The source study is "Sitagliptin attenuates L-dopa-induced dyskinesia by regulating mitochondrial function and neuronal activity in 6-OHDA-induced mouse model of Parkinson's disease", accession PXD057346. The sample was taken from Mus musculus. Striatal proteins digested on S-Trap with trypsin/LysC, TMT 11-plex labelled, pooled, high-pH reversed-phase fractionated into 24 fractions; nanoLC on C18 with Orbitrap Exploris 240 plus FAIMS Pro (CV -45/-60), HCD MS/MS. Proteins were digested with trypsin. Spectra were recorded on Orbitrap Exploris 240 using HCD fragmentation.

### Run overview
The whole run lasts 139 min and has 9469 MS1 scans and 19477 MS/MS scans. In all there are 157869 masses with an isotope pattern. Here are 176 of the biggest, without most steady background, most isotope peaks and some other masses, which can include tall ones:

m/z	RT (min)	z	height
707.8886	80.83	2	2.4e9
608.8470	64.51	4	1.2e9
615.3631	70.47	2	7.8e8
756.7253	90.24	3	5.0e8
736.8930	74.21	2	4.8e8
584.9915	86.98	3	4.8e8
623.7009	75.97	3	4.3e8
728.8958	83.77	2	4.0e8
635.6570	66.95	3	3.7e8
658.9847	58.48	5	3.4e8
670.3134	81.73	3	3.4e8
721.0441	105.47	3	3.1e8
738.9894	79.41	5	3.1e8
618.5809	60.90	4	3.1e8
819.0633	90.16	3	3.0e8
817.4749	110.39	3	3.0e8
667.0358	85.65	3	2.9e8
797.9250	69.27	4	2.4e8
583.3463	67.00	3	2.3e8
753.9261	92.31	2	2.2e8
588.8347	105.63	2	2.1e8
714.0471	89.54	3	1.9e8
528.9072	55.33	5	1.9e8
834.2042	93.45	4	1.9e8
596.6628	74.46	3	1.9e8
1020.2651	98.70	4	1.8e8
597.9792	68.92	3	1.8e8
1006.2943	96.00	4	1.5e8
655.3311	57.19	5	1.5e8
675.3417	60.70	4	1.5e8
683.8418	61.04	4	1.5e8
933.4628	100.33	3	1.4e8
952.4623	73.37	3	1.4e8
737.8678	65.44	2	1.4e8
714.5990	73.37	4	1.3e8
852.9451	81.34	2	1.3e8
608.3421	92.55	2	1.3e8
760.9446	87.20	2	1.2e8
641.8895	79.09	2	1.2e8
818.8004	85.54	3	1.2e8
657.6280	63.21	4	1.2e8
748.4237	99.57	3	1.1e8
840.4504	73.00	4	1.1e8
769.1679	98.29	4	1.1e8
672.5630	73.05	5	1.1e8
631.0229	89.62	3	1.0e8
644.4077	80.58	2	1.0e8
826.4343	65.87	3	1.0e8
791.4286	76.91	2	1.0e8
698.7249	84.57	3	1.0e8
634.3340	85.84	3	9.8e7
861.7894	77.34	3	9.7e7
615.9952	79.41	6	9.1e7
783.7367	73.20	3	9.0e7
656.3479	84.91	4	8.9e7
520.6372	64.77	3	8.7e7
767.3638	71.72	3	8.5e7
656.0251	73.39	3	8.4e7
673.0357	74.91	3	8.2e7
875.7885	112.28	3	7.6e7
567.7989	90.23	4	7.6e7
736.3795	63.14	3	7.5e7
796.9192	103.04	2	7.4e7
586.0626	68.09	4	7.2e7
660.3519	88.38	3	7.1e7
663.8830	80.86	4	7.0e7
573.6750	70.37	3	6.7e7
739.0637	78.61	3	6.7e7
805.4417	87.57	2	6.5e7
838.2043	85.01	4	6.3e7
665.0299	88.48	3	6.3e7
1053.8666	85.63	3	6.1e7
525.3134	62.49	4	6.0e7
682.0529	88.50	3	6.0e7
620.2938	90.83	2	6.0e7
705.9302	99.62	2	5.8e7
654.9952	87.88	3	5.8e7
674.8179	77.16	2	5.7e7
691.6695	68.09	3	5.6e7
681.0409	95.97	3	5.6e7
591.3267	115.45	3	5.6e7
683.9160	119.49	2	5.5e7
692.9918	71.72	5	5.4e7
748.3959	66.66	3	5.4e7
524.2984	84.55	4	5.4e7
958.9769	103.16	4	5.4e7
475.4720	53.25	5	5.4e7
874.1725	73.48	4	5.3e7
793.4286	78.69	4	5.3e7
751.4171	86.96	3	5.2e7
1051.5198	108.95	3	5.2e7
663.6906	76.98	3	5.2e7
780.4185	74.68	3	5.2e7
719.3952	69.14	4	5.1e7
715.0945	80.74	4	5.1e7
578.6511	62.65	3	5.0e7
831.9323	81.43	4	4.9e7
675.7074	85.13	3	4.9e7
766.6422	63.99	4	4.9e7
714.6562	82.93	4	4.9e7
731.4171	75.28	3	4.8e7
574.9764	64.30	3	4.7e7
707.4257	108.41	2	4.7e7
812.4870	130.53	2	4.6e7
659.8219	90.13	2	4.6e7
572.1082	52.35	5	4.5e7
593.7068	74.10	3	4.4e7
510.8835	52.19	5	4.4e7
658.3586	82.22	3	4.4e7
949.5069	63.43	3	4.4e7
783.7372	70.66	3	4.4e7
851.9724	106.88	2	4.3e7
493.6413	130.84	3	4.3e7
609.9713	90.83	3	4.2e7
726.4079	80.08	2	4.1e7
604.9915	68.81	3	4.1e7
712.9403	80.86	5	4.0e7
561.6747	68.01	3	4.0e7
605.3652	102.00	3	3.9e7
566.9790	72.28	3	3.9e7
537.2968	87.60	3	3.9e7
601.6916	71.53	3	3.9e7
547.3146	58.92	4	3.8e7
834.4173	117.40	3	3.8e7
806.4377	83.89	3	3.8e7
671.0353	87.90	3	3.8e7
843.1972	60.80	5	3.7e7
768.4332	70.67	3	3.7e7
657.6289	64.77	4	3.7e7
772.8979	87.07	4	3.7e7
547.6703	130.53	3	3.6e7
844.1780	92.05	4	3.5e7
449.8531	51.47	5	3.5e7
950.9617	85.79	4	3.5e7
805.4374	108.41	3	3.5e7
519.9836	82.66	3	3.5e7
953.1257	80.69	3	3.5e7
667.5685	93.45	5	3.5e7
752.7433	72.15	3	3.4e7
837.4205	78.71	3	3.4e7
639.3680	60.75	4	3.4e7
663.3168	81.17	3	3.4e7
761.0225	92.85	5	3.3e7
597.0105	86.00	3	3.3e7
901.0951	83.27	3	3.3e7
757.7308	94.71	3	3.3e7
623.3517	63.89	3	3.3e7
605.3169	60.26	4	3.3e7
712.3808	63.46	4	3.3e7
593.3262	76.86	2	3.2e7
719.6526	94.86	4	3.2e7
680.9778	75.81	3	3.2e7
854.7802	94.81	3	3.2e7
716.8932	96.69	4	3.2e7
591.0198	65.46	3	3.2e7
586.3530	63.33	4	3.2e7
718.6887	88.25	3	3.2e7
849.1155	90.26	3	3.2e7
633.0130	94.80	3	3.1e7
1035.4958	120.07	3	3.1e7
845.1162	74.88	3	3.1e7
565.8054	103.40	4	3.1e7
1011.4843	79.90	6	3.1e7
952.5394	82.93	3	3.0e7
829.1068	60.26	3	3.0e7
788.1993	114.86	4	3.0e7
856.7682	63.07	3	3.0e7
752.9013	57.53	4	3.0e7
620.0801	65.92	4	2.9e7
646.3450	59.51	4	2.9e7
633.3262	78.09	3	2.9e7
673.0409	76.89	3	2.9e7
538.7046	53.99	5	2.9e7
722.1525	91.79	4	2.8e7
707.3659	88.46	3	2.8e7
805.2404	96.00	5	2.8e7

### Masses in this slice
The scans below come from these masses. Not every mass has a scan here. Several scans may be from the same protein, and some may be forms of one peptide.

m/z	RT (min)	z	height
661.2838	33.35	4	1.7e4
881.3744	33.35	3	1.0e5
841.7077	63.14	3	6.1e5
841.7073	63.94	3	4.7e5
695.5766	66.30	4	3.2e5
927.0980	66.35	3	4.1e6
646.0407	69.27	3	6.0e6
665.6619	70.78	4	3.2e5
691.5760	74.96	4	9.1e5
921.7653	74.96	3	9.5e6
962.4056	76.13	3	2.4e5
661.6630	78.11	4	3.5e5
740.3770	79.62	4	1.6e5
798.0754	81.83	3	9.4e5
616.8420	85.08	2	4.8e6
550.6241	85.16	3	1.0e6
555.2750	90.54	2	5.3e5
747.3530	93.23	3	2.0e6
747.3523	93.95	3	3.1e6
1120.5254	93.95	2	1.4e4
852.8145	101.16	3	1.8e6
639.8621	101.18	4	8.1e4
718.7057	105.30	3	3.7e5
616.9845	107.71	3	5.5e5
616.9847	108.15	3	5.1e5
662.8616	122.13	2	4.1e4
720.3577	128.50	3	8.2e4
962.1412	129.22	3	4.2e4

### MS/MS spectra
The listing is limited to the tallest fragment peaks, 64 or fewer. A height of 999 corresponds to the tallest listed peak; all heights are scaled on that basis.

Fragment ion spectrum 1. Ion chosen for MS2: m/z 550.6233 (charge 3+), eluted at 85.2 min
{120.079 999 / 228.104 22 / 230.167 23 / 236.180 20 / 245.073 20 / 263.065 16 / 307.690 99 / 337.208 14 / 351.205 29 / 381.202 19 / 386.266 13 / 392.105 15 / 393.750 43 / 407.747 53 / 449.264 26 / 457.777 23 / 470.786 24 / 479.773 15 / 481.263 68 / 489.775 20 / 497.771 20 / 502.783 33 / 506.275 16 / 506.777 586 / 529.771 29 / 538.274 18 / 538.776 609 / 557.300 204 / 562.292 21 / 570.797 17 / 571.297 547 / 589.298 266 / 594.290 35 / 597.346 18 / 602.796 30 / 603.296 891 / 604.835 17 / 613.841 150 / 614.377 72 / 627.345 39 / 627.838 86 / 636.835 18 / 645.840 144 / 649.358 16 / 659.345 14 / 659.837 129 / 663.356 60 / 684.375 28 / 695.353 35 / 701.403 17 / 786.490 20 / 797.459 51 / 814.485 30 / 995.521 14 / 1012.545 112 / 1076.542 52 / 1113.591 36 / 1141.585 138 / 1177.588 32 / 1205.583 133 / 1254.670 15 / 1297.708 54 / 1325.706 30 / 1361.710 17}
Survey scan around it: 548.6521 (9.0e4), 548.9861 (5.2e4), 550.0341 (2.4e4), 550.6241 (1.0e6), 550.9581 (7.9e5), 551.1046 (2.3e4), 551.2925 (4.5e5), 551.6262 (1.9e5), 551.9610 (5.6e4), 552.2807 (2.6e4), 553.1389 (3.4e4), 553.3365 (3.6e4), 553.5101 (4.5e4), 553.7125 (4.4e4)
Sequences that fit: no reliable match

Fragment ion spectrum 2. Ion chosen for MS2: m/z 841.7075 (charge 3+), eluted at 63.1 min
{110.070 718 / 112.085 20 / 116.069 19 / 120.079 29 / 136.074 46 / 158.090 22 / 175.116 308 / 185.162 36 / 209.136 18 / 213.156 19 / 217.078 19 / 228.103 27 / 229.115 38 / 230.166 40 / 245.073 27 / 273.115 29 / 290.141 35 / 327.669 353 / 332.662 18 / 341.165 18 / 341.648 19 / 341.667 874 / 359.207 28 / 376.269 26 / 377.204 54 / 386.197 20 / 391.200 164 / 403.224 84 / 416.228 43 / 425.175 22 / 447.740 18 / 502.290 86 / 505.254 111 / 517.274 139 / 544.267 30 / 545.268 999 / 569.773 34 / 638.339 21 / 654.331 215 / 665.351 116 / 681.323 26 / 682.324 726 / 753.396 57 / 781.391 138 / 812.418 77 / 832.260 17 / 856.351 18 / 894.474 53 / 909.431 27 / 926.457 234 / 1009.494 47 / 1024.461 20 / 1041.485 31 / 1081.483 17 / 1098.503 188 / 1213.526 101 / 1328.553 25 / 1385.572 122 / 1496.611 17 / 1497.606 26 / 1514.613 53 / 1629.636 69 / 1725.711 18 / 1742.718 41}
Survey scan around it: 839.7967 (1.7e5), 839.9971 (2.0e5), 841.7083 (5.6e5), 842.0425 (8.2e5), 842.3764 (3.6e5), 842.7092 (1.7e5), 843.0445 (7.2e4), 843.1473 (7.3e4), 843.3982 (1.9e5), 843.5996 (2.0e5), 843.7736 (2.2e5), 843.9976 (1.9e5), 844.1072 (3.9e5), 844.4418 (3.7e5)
Sequences that fit:
* (+229.16)-EGEHVIDQ(+0.98)GDDGDNFYVIDR (99%)
Assigned peaks: 110.07 imm H, 112.09 imm R-NH3, 120.08 imm F, 136.07 imm Y, 158.09 y1-NH3, 175.12 y1, 185.16 int VI-CO, 213.16 int VI, 217.08 int DQ(+0.98)-CO, 229.12 int ID, 230.17 cleaved tag, 245.07 int DQ(+0.98), 273.12 y2-NH3, 290.14 y2, 332.66 b4-H2O++, 341.67 b4++, 359.21 b1, 386.20 y3-NH3, 391.20 b5++, 403.22 y3, 416.23 b2, 425.18 int NFY, 447.74 b6++, 502.29 y4, 505.25 b7++, 517.27 a3, 545.27 b3, 569.77 b8++, 654.33 a4, 665.35 y5, 682.32 b4, 753.40 a5, 781.39 b5, 812.42 y6, 856.35 b14++, 894.47 b6, 909.43 y7-NH3, 926.46 y7, 1009.49 b7, 1024.46 y8-NH3, 1041.49 y8, 1081.48 y9-NH3, 1098.50 y9, 1213.53 y10, 1328.55 y11, 1385.57 y12, 1496.61 y13-H2O, 1497.61 y13-H2O 13C, 1514.61 y13, 1629.64 y14, 1725.71 y15-NH3, 1742.72 y15

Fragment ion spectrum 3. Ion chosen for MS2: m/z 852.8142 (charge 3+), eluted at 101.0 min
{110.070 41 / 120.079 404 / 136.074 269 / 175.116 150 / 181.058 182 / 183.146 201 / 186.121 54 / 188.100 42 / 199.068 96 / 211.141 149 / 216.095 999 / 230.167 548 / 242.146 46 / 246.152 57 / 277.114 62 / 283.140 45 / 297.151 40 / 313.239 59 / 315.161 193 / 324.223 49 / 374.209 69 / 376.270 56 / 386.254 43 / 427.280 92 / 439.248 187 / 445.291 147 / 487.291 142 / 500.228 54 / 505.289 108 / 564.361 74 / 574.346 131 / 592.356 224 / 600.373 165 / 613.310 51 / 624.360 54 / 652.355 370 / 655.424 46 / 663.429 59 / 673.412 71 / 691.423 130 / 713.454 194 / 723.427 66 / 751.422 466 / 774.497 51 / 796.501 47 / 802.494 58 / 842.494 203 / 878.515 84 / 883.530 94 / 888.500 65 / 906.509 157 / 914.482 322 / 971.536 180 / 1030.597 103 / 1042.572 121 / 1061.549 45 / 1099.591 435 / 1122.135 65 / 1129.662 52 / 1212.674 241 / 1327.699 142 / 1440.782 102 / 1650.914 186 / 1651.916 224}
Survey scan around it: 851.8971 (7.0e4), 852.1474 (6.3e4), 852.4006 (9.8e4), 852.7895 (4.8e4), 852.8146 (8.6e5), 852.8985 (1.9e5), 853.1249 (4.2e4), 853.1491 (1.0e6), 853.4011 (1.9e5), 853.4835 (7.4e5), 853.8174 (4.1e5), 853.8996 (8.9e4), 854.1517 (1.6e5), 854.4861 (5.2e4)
Sequences that fit:
* SQVFSK(+229.16)PILDLGAEELILQAR (99%)
Assigned peaks: 120.08 imm F, 175.12 y1, 183.15 int PI-CO, 188.10 a2, 199.07 b2-NH3, 211.14 int PI, 216.10 b2, 230.17 cleaved tag, 242.15 int LQ, 246.15 y2, 297.15 b3-H2O, 315.16 b3, 324.22 int PIL, 374.21 y3, 427.28 int SK(+229.16)-H2O, 439.25 int PILD, 445.29 int SK(+229.16), 487.29 y4, 574.35 int FSK(+229.16)-H2O, 592.36 int FSK(+229.16), 600.37 y5, 655.42 int SK(+229.16)PI, 691.42 int VFSK(+229.16), 713.45 y6, 842.49 y7, 878.52 a6, 888.50 b6-H2O, 906.51 b6, 971.54 y8, 1042.57 y9, 1099.59 y10, 1212.67 y11, 1327.70 y12, 1440.78 y13, 1650.91 y15, 1651.92 y15 13C

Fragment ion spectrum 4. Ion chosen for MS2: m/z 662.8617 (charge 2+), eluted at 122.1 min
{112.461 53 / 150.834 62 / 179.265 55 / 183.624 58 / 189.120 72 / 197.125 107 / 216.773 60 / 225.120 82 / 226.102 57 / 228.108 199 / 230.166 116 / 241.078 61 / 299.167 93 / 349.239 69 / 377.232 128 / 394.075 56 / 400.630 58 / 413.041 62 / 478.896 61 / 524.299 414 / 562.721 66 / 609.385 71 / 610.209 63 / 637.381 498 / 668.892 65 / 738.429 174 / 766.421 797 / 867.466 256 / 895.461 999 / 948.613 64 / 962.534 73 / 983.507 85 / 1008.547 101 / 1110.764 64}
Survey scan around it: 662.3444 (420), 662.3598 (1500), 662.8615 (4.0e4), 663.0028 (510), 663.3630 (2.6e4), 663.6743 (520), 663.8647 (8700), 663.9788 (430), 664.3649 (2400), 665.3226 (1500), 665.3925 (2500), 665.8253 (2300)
Sequences that fit:
* (+229.16)-FFLEEIQLG (99%)
Assigned peaks: 189.12 y2, 230.17 cleaved tag, 299.17 y3-H2O, 349.24 a1, 377.23 b1, 524.30 b2, 609.39 a3, 637.38 b3, 738.43 a4, 766.42 b4, 867.47 a5, 895.46 b5, 1008.55 b6

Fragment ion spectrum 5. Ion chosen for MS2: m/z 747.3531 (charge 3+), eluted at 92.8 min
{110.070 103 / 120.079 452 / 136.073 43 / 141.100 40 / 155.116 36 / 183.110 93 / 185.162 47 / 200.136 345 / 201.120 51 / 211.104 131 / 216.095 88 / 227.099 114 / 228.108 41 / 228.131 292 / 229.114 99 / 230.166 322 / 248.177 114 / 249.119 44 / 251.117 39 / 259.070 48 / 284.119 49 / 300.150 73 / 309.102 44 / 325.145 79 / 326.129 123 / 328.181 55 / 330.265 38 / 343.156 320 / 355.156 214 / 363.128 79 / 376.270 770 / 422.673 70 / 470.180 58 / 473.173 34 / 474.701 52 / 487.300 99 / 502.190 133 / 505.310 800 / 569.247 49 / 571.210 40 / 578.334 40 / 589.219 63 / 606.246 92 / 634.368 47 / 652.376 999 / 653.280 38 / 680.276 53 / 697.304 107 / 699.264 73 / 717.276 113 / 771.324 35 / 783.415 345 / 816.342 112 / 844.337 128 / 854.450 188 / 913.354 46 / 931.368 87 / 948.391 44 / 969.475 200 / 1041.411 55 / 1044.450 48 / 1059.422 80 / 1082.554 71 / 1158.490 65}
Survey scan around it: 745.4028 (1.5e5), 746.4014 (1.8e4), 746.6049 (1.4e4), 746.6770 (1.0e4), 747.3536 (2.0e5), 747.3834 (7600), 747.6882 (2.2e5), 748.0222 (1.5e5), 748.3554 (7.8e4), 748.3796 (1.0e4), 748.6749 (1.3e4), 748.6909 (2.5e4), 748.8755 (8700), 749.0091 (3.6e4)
Sequences that fit:
* NLDPEQM(+15.99)SQVLDAMFEK(+229.16) (99%)
Assigned peaks: 120.08 imm F, 200.14 a2, 201.12 int LD-CO, 211.10 b2-NH3, 216.10 int SQ, 227.10 int PE, 228.13 b2, 229.11 int LD, 230.17 cleaved tag, 300.15 int LDA, 325.15 b3-H2O, 326.13 b3-NH3, 328.18 int VLD, 343.16 b3, 355.16 int PEQ, 363.13 int QM(+15.99)S, 376.27 y1, 470.18 int DPEQ, 487.30 y2-H2O, 502.19 int PEQM(+15.99), 505.31 y2, 569.25 b5, 589.22 int PEQM(+15.99)S, 634.37 y3-H2O, 652.38 y3, 680.28 b6-NH3, 697.30 b6, 717.28 int PEQM(+15.99)SQ, 783.42 y4, 816.34 a7, 844.34 b7, 854.45 y5, 913.35 b8-H2O, 931.37 b8, 969.48 y6, 1041.41 b9-H2O, 1059.42 b9, 1082.55 y7, 1158.49 b10

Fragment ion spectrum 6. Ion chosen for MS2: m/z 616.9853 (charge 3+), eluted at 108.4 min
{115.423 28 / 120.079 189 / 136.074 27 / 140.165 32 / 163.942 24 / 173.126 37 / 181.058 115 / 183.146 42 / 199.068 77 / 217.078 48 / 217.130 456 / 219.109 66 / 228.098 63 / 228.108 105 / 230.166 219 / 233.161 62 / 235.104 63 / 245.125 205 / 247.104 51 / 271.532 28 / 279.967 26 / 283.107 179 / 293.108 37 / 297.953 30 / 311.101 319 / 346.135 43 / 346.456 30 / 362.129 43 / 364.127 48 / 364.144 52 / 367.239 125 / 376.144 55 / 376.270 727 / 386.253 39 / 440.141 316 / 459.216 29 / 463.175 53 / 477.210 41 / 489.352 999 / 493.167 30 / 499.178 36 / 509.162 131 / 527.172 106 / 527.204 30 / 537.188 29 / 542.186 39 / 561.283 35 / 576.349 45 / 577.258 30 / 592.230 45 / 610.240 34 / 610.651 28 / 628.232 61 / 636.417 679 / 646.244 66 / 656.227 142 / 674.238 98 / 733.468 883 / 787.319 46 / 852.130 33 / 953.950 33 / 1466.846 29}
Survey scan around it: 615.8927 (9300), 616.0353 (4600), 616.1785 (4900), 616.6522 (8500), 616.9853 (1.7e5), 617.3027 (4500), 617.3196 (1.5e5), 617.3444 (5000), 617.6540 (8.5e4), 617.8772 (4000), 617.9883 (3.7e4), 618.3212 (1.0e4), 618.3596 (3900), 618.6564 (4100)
Sequences that fit:
* M(+15.99)YESFIESLPFLK(+229.16) (99%)
Assigned peaks: 120.08 imm F, 136.07 imm Y, 199.07 int ES-H2O, 217.08 int ES, 217.13 int PF-CO, 230.17 cleaved tag, 235.10 int SF, 245.13 int PF, 247.10 b2-CH4SO, 283.11 a2, 293.11 int YE, 311.10 b2, 346.14 int ESF-H2O, 364.14 int ESF, 367.24 y4++, 376.14 b3-CH4SO, 376.27 y1, 440.14 b3, 463.18 b4-CH4SO, 489.35 y2, 499.18 a4, 509.16 b4-H2O, 527.17 b4, 527.20 int YESF, 610.24 b5-CH4SO, 636.42 y3, 646.24 a5, 656.23 b5-H2O, 674.24 b5, 733.47 y4, 787.32 b6

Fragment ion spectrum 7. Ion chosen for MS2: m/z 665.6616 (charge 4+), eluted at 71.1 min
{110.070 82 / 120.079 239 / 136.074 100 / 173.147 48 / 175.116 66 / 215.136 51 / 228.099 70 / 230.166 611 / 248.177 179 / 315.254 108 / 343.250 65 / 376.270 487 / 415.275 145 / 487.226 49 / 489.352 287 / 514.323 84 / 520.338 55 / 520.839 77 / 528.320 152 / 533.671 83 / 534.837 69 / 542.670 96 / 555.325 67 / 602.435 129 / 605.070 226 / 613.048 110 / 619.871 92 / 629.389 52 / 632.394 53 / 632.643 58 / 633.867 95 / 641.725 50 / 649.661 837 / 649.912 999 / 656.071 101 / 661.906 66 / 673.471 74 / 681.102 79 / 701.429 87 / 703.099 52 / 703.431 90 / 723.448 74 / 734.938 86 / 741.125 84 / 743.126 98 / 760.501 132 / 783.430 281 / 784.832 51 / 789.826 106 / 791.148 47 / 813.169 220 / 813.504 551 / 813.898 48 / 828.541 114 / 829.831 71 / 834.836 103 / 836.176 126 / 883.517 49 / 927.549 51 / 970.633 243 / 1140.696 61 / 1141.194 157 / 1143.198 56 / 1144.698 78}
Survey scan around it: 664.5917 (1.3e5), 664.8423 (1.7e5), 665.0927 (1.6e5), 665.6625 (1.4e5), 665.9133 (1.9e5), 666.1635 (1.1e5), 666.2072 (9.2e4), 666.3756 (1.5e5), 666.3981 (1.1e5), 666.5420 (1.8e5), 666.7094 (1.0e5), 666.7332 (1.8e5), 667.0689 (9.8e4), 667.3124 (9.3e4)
Sequences that fit:
* (+229.16)-LM(+15.99)EIDQK(+229.16)K(+229.16)PLSAIIK(+229.16) (99%)
Assigned peaks: 230.17 cleaved tag, 315.25 a1, 343.25 b1, 376.27 y1, 489.35 y2, 555.33 b3-CH4SO, 602.44 y3, 605.07 y10+++, 649.66 precursor-CH4SO++++, 649.91 precursor-CH4SO++++ 13C, 673.47 y4, 681.10 y12+++, 760.50 y5, 783.43 b5-CH4SO, 970.63 y7

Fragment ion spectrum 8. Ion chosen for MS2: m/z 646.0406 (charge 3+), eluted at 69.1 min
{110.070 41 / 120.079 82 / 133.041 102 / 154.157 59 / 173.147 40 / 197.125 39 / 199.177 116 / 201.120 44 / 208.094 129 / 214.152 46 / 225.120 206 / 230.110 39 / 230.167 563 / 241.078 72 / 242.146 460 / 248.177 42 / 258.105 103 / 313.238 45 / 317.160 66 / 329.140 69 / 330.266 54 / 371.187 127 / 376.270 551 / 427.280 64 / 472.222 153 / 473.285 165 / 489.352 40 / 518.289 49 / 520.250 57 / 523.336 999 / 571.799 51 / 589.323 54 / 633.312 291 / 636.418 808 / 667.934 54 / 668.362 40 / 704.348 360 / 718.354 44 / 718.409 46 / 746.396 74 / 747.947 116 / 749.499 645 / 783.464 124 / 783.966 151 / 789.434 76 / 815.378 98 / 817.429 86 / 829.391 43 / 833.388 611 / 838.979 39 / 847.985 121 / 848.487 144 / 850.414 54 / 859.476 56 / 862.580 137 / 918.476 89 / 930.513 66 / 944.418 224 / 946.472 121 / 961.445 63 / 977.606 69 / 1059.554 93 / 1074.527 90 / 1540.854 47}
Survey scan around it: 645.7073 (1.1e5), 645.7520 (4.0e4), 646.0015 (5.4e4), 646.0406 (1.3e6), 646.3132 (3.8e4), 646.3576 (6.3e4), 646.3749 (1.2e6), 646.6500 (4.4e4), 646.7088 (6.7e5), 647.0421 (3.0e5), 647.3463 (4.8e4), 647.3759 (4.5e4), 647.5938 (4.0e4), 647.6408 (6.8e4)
Sequences that fit:
* LQEAC(+57.02)K(+229.16)DILLFK(+229.16) (99%)
Assigned peaks: 120.08 imm F, 133.04 imm C(cam), 214.15 a2, 225.12 b2-NH3, 230.11 int QE-CO, 230.17 cleaved tag, 242.15 b2, 258.11 int QE, 329.14 int QEA, 371.19 b3, 376.27 y1, 473.29 int K(+229.16)D, 518.29 int C(+57.02)K(+229.16), 523.34 y2, 589.32 int AC(+57.02)K(+229.16), 633.31 int C(+57.02)K(+229.16)D, 636.42 y3, 667.93 y7++, 704.35 int AC(+57.02)K(+229.16)D, 746.40 int C(+57.02)K(+229.16)DI, 747.95 y8++, 749.50 y4, 783.46 y9++, 783.97 y9++ 13C, 838.98 y10-H2O++, 847.99 y10++, 848.49 y10++ 13C, 862.58 y5, 977.61 y6, 1074.53 b7

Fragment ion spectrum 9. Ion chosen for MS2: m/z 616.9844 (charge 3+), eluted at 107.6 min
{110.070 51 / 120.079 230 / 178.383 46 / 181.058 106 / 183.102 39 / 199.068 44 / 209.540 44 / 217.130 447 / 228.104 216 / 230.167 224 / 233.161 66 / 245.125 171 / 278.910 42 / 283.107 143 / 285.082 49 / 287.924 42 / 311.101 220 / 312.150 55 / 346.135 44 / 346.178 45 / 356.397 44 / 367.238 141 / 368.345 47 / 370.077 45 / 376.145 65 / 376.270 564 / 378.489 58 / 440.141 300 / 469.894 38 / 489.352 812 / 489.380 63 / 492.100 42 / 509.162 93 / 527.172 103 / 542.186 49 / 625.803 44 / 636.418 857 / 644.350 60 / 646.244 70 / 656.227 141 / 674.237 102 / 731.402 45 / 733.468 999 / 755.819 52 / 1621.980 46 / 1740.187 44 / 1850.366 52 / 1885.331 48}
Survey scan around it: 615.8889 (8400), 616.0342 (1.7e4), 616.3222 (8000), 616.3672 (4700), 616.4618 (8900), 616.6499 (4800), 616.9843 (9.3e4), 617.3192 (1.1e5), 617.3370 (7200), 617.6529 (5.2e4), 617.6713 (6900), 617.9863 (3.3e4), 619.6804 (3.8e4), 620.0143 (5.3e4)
Same precursor as scan 6. The peaks in common include that scan's b3, b4, b5, y1, y2, y3, y4 and y4++.
Sequences that fit:
* M(+15.99)YESFIESLPFLK(+229.16) (99%)
Assigned peaks: 120.08 imm F, 217.13 int PF-CO, 230.17 cleaved tag, 245.13 int PF, 283.11 a2, 311.10 b2, 367.24 y4++, 376.15 b3-CH4SO, 376.27 y1, 440.14 b3, 489.35 y2, 509.16 b4-H2O, 527.17 b4, 636.42 y3, 646.24 a5, 656.23 b5-H2O, 674.24 b5, 733.47 y4

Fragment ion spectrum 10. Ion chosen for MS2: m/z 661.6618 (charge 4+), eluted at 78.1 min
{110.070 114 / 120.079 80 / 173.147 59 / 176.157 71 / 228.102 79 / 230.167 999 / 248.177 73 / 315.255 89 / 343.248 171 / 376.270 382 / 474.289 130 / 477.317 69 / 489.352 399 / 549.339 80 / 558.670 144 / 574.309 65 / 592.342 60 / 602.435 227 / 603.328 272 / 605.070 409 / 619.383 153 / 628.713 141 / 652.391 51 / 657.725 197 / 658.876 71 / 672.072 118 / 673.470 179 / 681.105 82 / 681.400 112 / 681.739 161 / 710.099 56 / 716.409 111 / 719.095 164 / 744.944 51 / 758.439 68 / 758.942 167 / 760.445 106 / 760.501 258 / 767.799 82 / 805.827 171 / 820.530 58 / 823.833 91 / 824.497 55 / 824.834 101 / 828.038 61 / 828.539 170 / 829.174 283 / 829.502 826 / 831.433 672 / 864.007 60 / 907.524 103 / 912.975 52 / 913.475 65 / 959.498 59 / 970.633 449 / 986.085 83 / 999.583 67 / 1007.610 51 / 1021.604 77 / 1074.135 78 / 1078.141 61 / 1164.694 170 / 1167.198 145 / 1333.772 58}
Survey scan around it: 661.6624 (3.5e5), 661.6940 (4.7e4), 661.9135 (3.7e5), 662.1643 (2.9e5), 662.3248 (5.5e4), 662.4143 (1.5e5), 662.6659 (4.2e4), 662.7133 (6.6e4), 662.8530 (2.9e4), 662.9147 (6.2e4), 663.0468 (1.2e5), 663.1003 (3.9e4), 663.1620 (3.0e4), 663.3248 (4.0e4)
Against scan 7, this peptide measures about 16.00 Da lighter. The peaks in common include scan 7's y1, y2, y3, y4, y5, y7, y10+++ and y12+++.
Sequences that fit:
* (+229.16)-LMEIDQK(+229.16)K(+229.16)PLSAIIK(+229.16) (99%)
Assigned peaks: 230.17 cleaved tag, 315.26 a1, 343.25 b1, 376.27 y1, 474.29 b2, 489.35 y2, 558.67 b8+++, 602.44 y3, 603.33 b3, 605.07 y10+++, 628.71 b10+++, 657.73 b11+++, 658.88 b7++, 673.47 y4, 681.11 y12+++, 681.40 b12+++, 681.74 b12+++ 13C, 716.41 b4, 719.10 b13+++, 760.50 y5, 767.80 y14+++, 831.43 b5, 959.50 b6, 970.63 y7, 986.09 b11++, 1021.60 b12++, 1078.14 b13++

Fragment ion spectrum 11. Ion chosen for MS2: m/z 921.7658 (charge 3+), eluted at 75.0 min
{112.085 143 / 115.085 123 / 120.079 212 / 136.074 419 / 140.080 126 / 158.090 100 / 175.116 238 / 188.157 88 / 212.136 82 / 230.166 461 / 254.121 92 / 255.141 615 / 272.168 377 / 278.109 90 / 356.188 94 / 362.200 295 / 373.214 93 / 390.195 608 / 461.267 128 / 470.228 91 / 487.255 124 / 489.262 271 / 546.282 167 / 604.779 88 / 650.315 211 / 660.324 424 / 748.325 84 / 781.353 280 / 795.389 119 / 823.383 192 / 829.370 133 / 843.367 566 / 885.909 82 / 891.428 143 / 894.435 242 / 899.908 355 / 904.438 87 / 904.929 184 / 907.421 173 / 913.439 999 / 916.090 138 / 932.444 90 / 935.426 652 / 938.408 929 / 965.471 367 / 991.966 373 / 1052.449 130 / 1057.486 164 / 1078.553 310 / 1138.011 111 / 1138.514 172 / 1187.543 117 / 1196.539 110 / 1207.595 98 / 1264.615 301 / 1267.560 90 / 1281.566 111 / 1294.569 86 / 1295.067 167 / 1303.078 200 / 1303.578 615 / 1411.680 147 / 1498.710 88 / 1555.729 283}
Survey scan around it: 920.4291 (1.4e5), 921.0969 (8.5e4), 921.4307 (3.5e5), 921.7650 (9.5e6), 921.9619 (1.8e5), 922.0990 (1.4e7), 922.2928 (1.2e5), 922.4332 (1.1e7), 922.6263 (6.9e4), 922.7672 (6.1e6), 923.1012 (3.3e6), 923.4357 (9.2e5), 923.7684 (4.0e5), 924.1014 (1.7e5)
Sequences that fit:
* (+229.16)-C(+57.02)VGNYDNRGSFGELALMYNTPR (99%)
Assigned peaks: 112.09 imm R-NH3, 120.08 imm F, 136.07 imm Y, 158.09 y1-NH3, 175.12 y1, 230.17 cleaved tag, 255.14 y2-NH3, 272.17 y2, 278.11 int NY, 356.19 y3-NH3, 362.20 a1, 373.21 y3, 390.20 b1, 461.27 a2, 470.23 y4-NH3, 487.26 y4, 489.26 b2, 546.28 b3, 604.78 b8++, 650.32 y5, 660.32 b4, 781.35 y6, 795.39 a5, 823.38 b5, 843.37 b13++, 894.44 y7, 899.91 b14++, 904.44 y16-H2O++, 904.93 y16-NH3++, 913.44 y16++, 916.09 precursor-NH3+++, 935.43 b15++, 938.41 b6, 965.47 y8, 991.97 b16++, 1052.45 b7, 1057.49 b17++, 1078.55 y9, 1138.01 y20++, 1138.51 y20++ 13C, 1187.54 y21++, 1207.60 y10, 1264.62 y11, 1411.68 y12, 1498.71 y13, 1555.73 y14

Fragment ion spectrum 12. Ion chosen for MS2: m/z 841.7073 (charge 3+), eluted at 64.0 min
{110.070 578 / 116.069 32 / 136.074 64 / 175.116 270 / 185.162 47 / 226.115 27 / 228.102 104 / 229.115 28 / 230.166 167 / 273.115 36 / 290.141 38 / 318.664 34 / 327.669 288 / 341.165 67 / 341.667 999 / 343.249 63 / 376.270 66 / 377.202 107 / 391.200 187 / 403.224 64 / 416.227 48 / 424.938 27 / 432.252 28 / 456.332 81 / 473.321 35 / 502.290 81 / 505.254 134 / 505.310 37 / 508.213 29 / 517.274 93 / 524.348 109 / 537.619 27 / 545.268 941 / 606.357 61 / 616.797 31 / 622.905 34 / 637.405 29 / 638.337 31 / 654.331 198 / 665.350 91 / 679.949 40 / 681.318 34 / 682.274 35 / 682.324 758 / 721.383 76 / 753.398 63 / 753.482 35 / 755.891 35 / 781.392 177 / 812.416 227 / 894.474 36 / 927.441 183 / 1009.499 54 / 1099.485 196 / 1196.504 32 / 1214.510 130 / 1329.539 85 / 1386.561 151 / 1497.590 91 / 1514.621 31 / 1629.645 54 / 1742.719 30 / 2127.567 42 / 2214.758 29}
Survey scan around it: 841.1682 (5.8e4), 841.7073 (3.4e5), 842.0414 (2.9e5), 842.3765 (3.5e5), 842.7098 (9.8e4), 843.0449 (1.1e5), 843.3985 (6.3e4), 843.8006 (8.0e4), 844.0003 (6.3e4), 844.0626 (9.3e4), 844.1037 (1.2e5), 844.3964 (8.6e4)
The same precursor as scan 2. A modification may sit on another residue here, which would move the fragments between the two sites. Recurring here: scan 2's y2, y3, y4, y5, y6, y13, y14 and y15.
Sequences that fit:
* (+229.16)-EGEHVIDQGDDGDN(+0.98)FYVIDR (99%)
Assigned peaks: 110.07 imm H, 136.07 imm Y, 175.12 y1, 229.12 int ID, 230.17 cleaved tag, 273.12 y2-NH3, 290.14 y2, 341.67 b4++, 391.20 b5++, 403.22 y3, 416.23 b2, 502.29 y4, 505.25 b7++, 517.27 a3, 545.27 b3, 654.33 a4, 665.35 y5, 682.32 b4, 753.40 a5, 781.39 b5, 812.42 y6, 894.47 b6, 927.44 y7, 1009.50 b7, 1099.49 y9, 1196.50 y10-H2O, 1214.51 y10, 1329.54 y11, 1386.56 y12, 1497.59 y13-NH3, 1514.62 y13, 1629.65 y14, 1742.72 y15

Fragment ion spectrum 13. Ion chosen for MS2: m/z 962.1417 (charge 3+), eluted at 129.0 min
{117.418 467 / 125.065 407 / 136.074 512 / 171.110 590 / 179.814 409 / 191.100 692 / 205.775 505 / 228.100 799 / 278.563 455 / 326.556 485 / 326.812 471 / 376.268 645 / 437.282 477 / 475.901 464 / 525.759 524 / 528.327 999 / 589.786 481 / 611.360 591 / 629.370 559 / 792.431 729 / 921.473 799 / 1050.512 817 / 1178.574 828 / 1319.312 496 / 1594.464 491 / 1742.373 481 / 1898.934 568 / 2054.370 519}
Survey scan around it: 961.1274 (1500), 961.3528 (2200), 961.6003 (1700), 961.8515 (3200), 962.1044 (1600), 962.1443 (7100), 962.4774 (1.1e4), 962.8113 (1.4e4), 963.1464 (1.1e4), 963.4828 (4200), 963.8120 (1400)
Sequences that fit:
* (+229.16)-NIATYEEQLVALFGTNM(+15.99)DIVEPTA (90%)
Assigned peaks: 136.07 imm Y, 171.11 int VA, 191.10 y2, 528.33 b3, 611.36 b4-H2O, 629.37 b4, 792.43 b5, 921.47 b6, 1050.51 b7, 1178.57 b8

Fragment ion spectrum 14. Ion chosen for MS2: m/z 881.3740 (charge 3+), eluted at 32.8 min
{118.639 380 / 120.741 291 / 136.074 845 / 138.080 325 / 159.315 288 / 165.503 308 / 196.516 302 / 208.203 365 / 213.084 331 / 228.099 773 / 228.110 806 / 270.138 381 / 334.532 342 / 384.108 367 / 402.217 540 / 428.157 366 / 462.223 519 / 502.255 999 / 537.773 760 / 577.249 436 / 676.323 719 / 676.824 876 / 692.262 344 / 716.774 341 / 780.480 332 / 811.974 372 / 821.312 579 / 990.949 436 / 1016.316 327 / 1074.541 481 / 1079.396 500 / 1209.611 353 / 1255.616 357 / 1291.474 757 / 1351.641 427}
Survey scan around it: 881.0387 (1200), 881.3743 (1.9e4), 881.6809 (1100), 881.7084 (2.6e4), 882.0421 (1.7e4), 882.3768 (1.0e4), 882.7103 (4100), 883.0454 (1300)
Sequences that fit:
* (+229.16)-RASVC(+57.02)AEAYNPDEEEDDAESR (90%)
Assigned peaks: 136.07 imm Y, 213.08 int PD, 402.22 b5++, 462.22 y4, 502.26 b7++, 537.77 b8++, 577.25 y5, 676.32 b10++, 676.82 b10++ 13C, 821.31 y7, 1074.54 b8, 1079.40 y9, 1291.47 y11, 1351.64 b10

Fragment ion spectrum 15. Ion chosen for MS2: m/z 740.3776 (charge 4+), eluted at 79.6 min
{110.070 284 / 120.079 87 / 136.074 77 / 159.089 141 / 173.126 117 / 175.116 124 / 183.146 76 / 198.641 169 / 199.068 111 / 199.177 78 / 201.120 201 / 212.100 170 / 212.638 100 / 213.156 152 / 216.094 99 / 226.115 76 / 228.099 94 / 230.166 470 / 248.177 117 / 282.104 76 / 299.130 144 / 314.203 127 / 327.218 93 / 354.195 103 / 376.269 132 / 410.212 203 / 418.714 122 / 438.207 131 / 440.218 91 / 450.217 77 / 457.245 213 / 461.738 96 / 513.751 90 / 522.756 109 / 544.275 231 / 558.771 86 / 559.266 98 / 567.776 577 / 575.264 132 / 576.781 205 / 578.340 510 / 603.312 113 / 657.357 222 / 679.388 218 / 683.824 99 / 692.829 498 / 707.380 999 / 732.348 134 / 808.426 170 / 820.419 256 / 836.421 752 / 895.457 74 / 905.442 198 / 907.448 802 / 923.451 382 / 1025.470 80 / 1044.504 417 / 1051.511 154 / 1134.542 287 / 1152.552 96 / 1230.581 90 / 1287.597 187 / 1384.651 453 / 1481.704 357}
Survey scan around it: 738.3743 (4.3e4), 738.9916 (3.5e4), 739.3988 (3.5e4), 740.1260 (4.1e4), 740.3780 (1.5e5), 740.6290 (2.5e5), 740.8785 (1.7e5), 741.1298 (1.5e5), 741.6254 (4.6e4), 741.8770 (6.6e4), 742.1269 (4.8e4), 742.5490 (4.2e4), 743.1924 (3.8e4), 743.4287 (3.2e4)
Sequences that fit: unknown

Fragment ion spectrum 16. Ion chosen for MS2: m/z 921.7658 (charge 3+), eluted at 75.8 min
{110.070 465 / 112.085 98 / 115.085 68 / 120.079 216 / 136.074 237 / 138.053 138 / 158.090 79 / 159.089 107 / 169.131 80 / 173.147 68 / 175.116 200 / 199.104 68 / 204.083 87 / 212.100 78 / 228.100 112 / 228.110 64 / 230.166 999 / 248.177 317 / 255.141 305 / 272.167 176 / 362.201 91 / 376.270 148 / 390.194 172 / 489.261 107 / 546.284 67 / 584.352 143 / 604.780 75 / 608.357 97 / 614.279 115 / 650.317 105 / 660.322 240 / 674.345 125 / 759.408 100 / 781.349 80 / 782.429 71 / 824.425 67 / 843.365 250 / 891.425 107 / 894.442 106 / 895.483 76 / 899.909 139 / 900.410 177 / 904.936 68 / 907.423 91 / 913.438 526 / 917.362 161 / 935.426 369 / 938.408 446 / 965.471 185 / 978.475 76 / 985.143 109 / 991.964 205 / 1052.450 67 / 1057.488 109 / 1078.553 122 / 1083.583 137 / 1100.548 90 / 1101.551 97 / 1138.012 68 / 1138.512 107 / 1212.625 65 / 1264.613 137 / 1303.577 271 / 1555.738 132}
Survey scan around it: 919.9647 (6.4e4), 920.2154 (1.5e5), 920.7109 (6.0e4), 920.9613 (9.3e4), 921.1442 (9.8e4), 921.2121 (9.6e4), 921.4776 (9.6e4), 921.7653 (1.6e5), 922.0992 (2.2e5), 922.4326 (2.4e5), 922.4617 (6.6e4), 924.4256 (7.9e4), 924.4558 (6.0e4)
The same precursor as scan 11. Recurring here: that scan's y6, y7, y8, y9, y11, y14, y16++ and y20++.
Sequences that fit:
* (+229.16)-C(+57.02)VGNYDNRGSFGELALMYNTPR (99%)
Assigned peaks: 112.09 imm R-NH3, 120.08 imm F, 136.07 imm Y, 158.09 y1-NH3, 175.12 y1, 199.10 int TP, 230.17 cleaved tag, 255.14 y2-NH3, 272.17 y2, 362.20 a1, 390.19 b1, 489.26 b2, 546.28 b3, 604.78 b8++, 650.32 y5, 660.32 b4, 781.35 y6, 843.37 b13++, 894.44 y7, 899.91 b14++, 900.41 b14++ 13C, 913.44 y16++, 935.43 b15++, 938.41 b6, 965.47 y8, 991.96 b16++, 1052.45 b7, 1057.49 b17++, 1078.55 y9, 1138.01 y20++, 1138.51 y20++ 13C, 1264.61 y11, 1555.74 y14

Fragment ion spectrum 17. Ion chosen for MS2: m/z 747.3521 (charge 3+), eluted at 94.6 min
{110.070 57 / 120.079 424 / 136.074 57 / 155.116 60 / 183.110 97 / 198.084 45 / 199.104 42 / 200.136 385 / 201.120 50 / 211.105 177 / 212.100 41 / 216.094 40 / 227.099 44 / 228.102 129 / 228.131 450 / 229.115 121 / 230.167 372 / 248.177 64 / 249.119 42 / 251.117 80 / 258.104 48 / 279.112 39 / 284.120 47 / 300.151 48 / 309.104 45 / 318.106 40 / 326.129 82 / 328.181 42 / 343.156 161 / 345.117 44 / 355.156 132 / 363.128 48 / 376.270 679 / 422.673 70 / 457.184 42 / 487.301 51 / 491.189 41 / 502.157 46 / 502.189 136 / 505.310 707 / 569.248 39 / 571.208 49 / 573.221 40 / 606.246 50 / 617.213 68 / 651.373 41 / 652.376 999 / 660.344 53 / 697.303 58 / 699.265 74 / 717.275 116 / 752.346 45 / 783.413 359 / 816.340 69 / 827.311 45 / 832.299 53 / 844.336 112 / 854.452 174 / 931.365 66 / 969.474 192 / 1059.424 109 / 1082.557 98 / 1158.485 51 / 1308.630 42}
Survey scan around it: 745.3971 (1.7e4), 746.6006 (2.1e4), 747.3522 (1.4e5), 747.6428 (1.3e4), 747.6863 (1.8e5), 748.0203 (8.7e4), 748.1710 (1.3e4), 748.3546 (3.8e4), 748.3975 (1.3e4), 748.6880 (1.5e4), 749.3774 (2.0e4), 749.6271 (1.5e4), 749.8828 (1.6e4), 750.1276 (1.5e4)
The same precursor as scan 5, but 2 min later. Shared peaks include scan 5's b10, y1, y2, y3, y4, y5, y6 and y7.
Sequences that fit:
* NLDPEQM(+15.99)SQVLDAMFEK(+229.16) (99%)
Assigned peaks: 120.08 imm F, 198.08 int SQ-H2O, 199.10 int PE-CO, 200.14 a2, 201.12 int LD-CO, 211.11 b2-NH3, 216.09 int SQ, 227.10 int PE, 228.13 b2, 229.12 int LD, 230.17 cleaved tag, 251.12 int MF-CO, 258.10 int EQ, 279.11 int MF, 300.15 int LDA, 318.11 int DAM, 326.13 b3-NH3, 328.18 int VLD, 343.16 b3, 345.12 int QM(+15.99)S-H2O, 355.16 int PEQ, 363.13 int QM(+15.99)S, 376.27 y1, 487.30 y2-H2O, 502.19 int PEQM(+15.99), 505.31 y2, 569.25 b5, 652.38 y3, 697.30 b6, 717.28 int PEQM(+15.99)SQ, 783.41 y4, 816.34 a7, 827.31 b7-NH3, 844.34 b7, 854.45 y5, 931.37 b8, 969.47 y6, 1059.42 b9, 1082.56 y7, 1158.49 b10

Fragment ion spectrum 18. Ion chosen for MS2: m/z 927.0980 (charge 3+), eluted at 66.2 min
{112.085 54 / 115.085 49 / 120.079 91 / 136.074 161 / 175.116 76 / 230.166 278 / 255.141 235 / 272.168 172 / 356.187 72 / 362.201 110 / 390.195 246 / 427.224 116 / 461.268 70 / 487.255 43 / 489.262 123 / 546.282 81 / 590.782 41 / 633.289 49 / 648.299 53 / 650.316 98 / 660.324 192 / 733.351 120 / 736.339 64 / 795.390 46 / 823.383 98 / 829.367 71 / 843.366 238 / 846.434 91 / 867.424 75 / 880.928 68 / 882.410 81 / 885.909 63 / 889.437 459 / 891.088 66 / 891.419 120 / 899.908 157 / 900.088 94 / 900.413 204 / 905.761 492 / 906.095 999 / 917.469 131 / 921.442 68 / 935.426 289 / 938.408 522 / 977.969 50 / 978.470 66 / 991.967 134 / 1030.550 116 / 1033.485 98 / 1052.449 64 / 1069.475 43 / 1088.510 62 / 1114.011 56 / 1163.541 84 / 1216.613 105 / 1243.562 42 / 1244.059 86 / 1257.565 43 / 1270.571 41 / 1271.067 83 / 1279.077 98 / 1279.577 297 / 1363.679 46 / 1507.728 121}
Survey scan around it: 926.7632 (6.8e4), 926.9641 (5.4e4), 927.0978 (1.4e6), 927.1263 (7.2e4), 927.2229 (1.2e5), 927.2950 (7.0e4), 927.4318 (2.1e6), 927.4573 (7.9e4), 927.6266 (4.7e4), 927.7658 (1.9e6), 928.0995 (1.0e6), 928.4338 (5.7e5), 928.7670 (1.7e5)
Relative to scan 11, the neutral mass is about 16.00 Da heavier. Recurring here: scan 11's b13++, b14++, b15++, b16++, y1, y2, y4 and y5. Moved by the same mass, divided by the ion's charge: that scan's y16++ to 921.44.
Sequences that fit:
* (+229.16)-C(+57.02)VGNYDNRGSFGELALM(+15.99)YNTPR (99%)
Assigned peaks: 112.09 imm R-NH3, 120.08 imm F, 136.07 imm Y, 175.12 y1, 230.17 cleaved tag, 255.14 y2-NH3, 272.17 y2, 356.19 y3-NH3, 362.20 a1, 390.20 b1, 461.27 a2, 487.26 y4, 489.26 b2, 546.28 b3, 633.29 b9++, 650.32 y5, 660.32 b4, 733.35 y6-CH4SO, 795.39 a5, 823.38 b5, 843.37 b13++, 846.43 y7-CH4SO, 889.44 y16-CH4SO++, 899.91 b14++, 900.41 b14++ 13C, 905.76 precursor-CH4SO+++, 906.10 precursor-CH4SO+++ 13C, 917.47 y8-CH4SO, 921.44 y16++, 935.43 b15++, 938.41 b6, 991.97 b16++, 1030.55 y9-CH4SO, 1052.45 b7, 1216.61 y11-CH4SO, 1363.68 y12-CH4SO, 1507.73 y14-CH4SO

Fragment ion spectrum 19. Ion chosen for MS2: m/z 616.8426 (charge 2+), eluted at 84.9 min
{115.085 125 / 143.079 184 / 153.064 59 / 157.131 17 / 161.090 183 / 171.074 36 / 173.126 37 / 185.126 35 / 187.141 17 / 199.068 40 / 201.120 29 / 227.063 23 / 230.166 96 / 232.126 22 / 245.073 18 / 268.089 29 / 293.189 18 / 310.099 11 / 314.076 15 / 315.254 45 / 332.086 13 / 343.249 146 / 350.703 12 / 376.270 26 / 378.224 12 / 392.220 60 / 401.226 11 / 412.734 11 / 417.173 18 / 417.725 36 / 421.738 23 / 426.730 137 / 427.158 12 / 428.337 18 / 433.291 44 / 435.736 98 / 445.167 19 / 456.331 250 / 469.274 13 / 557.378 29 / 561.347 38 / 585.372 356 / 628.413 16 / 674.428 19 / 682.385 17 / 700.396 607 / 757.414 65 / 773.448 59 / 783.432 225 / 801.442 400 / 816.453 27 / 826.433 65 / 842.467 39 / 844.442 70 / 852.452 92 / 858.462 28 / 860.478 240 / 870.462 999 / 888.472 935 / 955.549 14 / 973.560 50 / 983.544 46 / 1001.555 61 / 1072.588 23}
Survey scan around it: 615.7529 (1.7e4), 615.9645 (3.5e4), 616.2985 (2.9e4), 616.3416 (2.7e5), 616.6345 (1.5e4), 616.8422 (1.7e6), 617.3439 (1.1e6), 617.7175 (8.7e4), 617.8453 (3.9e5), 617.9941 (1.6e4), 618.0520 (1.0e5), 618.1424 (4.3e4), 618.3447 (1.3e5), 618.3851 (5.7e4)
Sequences that fit:
* (+229.16)-LLEDTSIAAA (99%)
Assigned peaks: 143.08 y2-H2O, 157.13 int IA-CO, 161.09 y2, 173.13 int SI-CO, 185.13 int IA, 201.12 int SI, 227.06 int ED-H2O, 230.17 cleaved tag, 232.13 y3, 245.07 int ED, 315.25 a1, 343.25 b1, 428.34 a2, 456.33 b2, 557.38 a3, 585.37 b3, 682.39 b4-H2O, 700.40 b4, 773.45 a5, 783.43 b5-H2O, 801.44 b5, 860.48 a6, 870.46 b6-H2O, 888.47 b6, 973.56 a7, 983.54 b7-H2O, 1001.56 b7, 1072.59 b8

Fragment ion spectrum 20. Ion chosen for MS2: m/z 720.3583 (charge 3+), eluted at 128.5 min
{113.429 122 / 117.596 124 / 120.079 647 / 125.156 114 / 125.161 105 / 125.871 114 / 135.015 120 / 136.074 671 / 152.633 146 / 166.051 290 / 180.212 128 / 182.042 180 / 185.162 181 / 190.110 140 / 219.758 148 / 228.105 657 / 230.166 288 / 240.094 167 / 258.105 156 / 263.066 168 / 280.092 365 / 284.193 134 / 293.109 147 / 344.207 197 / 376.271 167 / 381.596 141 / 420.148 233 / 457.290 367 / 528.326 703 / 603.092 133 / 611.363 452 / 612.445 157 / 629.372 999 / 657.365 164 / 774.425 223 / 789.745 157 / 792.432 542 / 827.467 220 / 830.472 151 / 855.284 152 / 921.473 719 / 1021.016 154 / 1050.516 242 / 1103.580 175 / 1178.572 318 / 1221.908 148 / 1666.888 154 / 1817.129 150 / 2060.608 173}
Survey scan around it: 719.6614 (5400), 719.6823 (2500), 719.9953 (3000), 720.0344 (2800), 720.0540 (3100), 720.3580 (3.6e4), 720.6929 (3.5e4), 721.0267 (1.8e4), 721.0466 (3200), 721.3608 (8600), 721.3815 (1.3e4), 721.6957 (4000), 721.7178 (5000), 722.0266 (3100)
Relative to scan 13, the neutral mass is about 725.35 Da lighter. The peaks in common include that scan's b3, b4, b5, b6, b7 and b8.
Sequences that fit:
* (+229.16)-NIATYEEQLVALFGTNM(+15.99) (99%)
Assigned peaks: 120.08 imm F, 136.07 imm Y, 166.05 y1, 230.17 cleaved tag, 240.09 int EQ-H2O, 258.11 int EQ, 263.07 y2-NH3, 280.09 y2, 284.19 int LVA, 293.11 int YE, 344.21 b1, 420.15 y4-H2O, 457.29 b2, 528.33 b3, 611.36 b4-H2O, 629.37 b4, 774.43 b5-H2O, 792.43 b5, 921.47 b6, 1050.52 b7, 1178.57 b8

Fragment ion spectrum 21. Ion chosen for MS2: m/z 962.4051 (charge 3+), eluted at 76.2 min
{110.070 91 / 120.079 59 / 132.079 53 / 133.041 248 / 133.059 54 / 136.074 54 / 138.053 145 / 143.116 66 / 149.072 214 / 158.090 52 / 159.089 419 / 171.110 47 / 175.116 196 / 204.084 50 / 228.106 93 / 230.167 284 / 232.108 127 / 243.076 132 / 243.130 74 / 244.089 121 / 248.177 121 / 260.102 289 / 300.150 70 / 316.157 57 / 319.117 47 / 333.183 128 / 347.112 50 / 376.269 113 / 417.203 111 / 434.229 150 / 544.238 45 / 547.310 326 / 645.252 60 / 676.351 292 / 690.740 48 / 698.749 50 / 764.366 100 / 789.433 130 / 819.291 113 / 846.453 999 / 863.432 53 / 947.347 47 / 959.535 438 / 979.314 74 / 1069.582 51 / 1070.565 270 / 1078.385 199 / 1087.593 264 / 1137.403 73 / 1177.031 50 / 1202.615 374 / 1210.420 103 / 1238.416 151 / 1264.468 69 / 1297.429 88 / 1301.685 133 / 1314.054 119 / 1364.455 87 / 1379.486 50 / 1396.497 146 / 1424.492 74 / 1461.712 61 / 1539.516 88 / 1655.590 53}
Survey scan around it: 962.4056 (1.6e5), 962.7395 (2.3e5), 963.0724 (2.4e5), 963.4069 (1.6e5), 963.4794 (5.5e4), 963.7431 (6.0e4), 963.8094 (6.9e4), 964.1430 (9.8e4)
Sequences that fit:
* MQC(+57.02)DQSRGDC(+57.02)WC(+57.02)VDQLGLELTGTR (99%)
Assigned peaks: 133.04 imm C(cam), 143.12 int LG-CO, 158.09 y1-NH3, 159.09 imm W, 171.11 int LG, 175.12 y1, 232.11 a2, 243.08 b2-NH3, 243.13 int LE, 244.09 int DQ, 260.10 b2, 300.15 int GLE, 316.16 y3-NH3, 319.12 int C(+57.02)W-CO, 333.18 y3, 347.11 int C(+57.02)W, 417.20 y4-NH3, 434.23 y4, 547.31 y5, 676.35 y6, 789.43 y7, 846.45 y8, 959.54 y9, 1069.58 y10-H2O, 1070.57 y10-NH3, 1078.39 b9, 1087.59 y10, 1202.62 y11, 1210.42 a10, 1238.42 b10, 1301.69 y12, 1396.50 a11, 1424.49 b11, 1461.71 y13

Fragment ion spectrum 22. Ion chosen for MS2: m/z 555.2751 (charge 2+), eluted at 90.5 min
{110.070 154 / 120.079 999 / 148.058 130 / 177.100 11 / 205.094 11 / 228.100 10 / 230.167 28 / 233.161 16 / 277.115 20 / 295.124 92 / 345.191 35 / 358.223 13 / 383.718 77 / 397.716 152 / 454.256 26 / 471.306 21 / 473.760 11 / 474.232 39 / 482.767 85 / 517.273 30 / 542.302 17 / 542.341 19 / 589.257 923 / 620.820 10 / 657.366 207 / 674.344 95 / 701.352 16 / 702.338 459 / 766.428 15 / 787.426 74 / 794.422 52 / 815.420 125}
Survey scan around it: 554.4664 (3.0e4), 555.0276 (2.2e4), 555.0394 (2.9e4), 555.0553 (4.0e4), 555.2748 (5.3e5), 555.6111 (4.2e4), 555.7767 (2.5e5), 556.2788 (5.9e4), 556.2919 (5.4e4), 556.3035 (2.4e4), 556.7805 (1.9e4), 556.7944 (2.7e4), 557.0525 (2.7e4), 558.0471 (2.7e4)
Sequences that fit:
* (+229.16)-DEDLLFE (99%)
Assigned peaks: 120.08 imm F, 148.06 y1, 230.17 cleaved tag, 277.12 y2-H2O, 295.12 y2, 345.19 b1, 474.23 b2, 589.26 b3, 674.34 a4, 702.34 b4, 787.43 a5, 815.42 b5

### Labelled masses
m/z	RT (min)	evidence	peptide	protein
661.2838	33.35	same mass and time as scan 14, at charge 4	(+229.16)-RASVC(+57.02)AEAYNPDEEEDDAESR	Prkar2b
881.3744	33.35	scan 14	(+229.16)-RASVC(+57.02)AEAYNPDEEEDDAESR	Prkar2b
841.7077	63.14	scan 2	(+229.16)-EGEHVIDQ(+0.98)GDDGDNFYVIDR	Prkar2b
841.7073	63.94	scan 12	(+229.16)-EGEHVIDQGDDGDN(+0.98)FYVIDR	Prkar2b
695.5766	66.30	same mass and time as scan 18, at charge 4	(+229.16)-C(+57.02)VGNYDNRGSFGELALM(+15.99)YNTPR	Prkar2b
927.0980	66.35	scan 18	(+229.16)-C(+57.02)VGNYDNRGSFGELALM(+15.99)YNTPR	Prkar2b
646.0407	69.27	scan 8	LQEAC(+57.02)K(+229.16)DILLFK(+229.16)	Prkar2b (or a close relative)
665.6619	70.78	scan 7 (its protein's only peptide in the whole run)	(+229.16)-LM(+15.99)EIDQK(+229.16)K(+229.16)PLSAIIK(+229.16)	Elmo1 (rests on one peptide)
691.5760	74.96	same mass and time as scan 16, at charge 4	(+229.16)-C(+57.02)VGNYDNRGSFGELALMYNTPR	Prkar2b
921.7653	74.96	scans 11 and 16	(+229.16)-C(+57.02)VGNYDNRGSFGELALMYNTPR	Prkar2b
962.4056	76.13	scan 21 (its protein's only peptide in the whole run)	MQC(+57.02)DQSRGDC(+57.02)WC(+57.02)VDQLGLELTGTR	Spock2 (rests on one peptide)
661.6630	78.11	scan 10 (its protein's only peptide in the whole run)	(+229.16)-LMEIDQK(+229.16)K(+229.16)PLSAIIK(+229.16)	Elmo1 (rests on one peptide)
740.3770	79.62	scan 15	unlabelled	-
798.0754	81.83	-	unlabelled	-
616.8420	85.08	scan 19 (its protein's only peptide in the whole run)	(+229.16)-LLEDTSIAAA	Trappc11 (rests on one peptide)
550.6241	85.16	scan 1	unlabelled	-
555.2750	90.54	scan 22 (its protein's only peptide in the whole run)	(+229.16)-DEDLLFE	Atp6v1d (rests on one peptide)
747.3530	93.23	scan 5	NLDPEQM(+15.99)SQVLDAMFEK(+229.16)	Prkar2b
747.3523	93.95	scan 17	NLDPEQM(+15.99)SQVLDAMFEK(+229.16)	Prkar2b
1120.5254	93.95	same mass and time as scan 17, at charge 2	NLDPEQM(+15.99)SQVLDAMFEK(+229.16)	Prkar2b
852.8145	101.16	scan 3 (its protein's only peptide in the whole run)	SQVFSK(+229.16)PILDLGAEELILQAR	Armc6 (rests on one peptide)
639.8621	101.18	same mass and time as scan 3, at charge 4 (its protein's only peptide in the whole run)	SQVFSK(+229.16)PILDLGAEELILQAR	Armc6 (rests on one peptide)
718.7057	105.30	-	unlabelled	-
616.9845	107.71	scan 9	M(+15.99)YESFIESLPFLK(+229.16)	Prkar2b
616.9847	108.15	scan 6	M(+15.99)YESFIESLPFLK(+229.16)	Prkar2b
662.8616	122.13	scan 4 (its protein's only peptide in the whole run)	(+229.16)-FFLEEIQLG	Tomm20 (rests on one peptide)
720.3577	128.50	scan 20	(+229.16)-NIATYEEQLVALFGTNM(+15.99)	Prkar2b
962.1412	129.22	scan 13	(+229.16)-NIATYEEQLVALFGTNM(+15.99)DIVEPTA	Prkar2b

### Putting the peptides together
- Scans 2, 5, 6, 8, 9, 11, 12, 13, 14, 16, 17, 18 and 20: 8 peptides of cAMP-dependent protein kinase type II-beta regulatory subunit (Prkar2b, P31324). These scans cover residues 110-130, 143-171, 175-194, 209-230, 264-276 and 393-416 of its 416 residues. 1 of the peptides could also come from a close relative.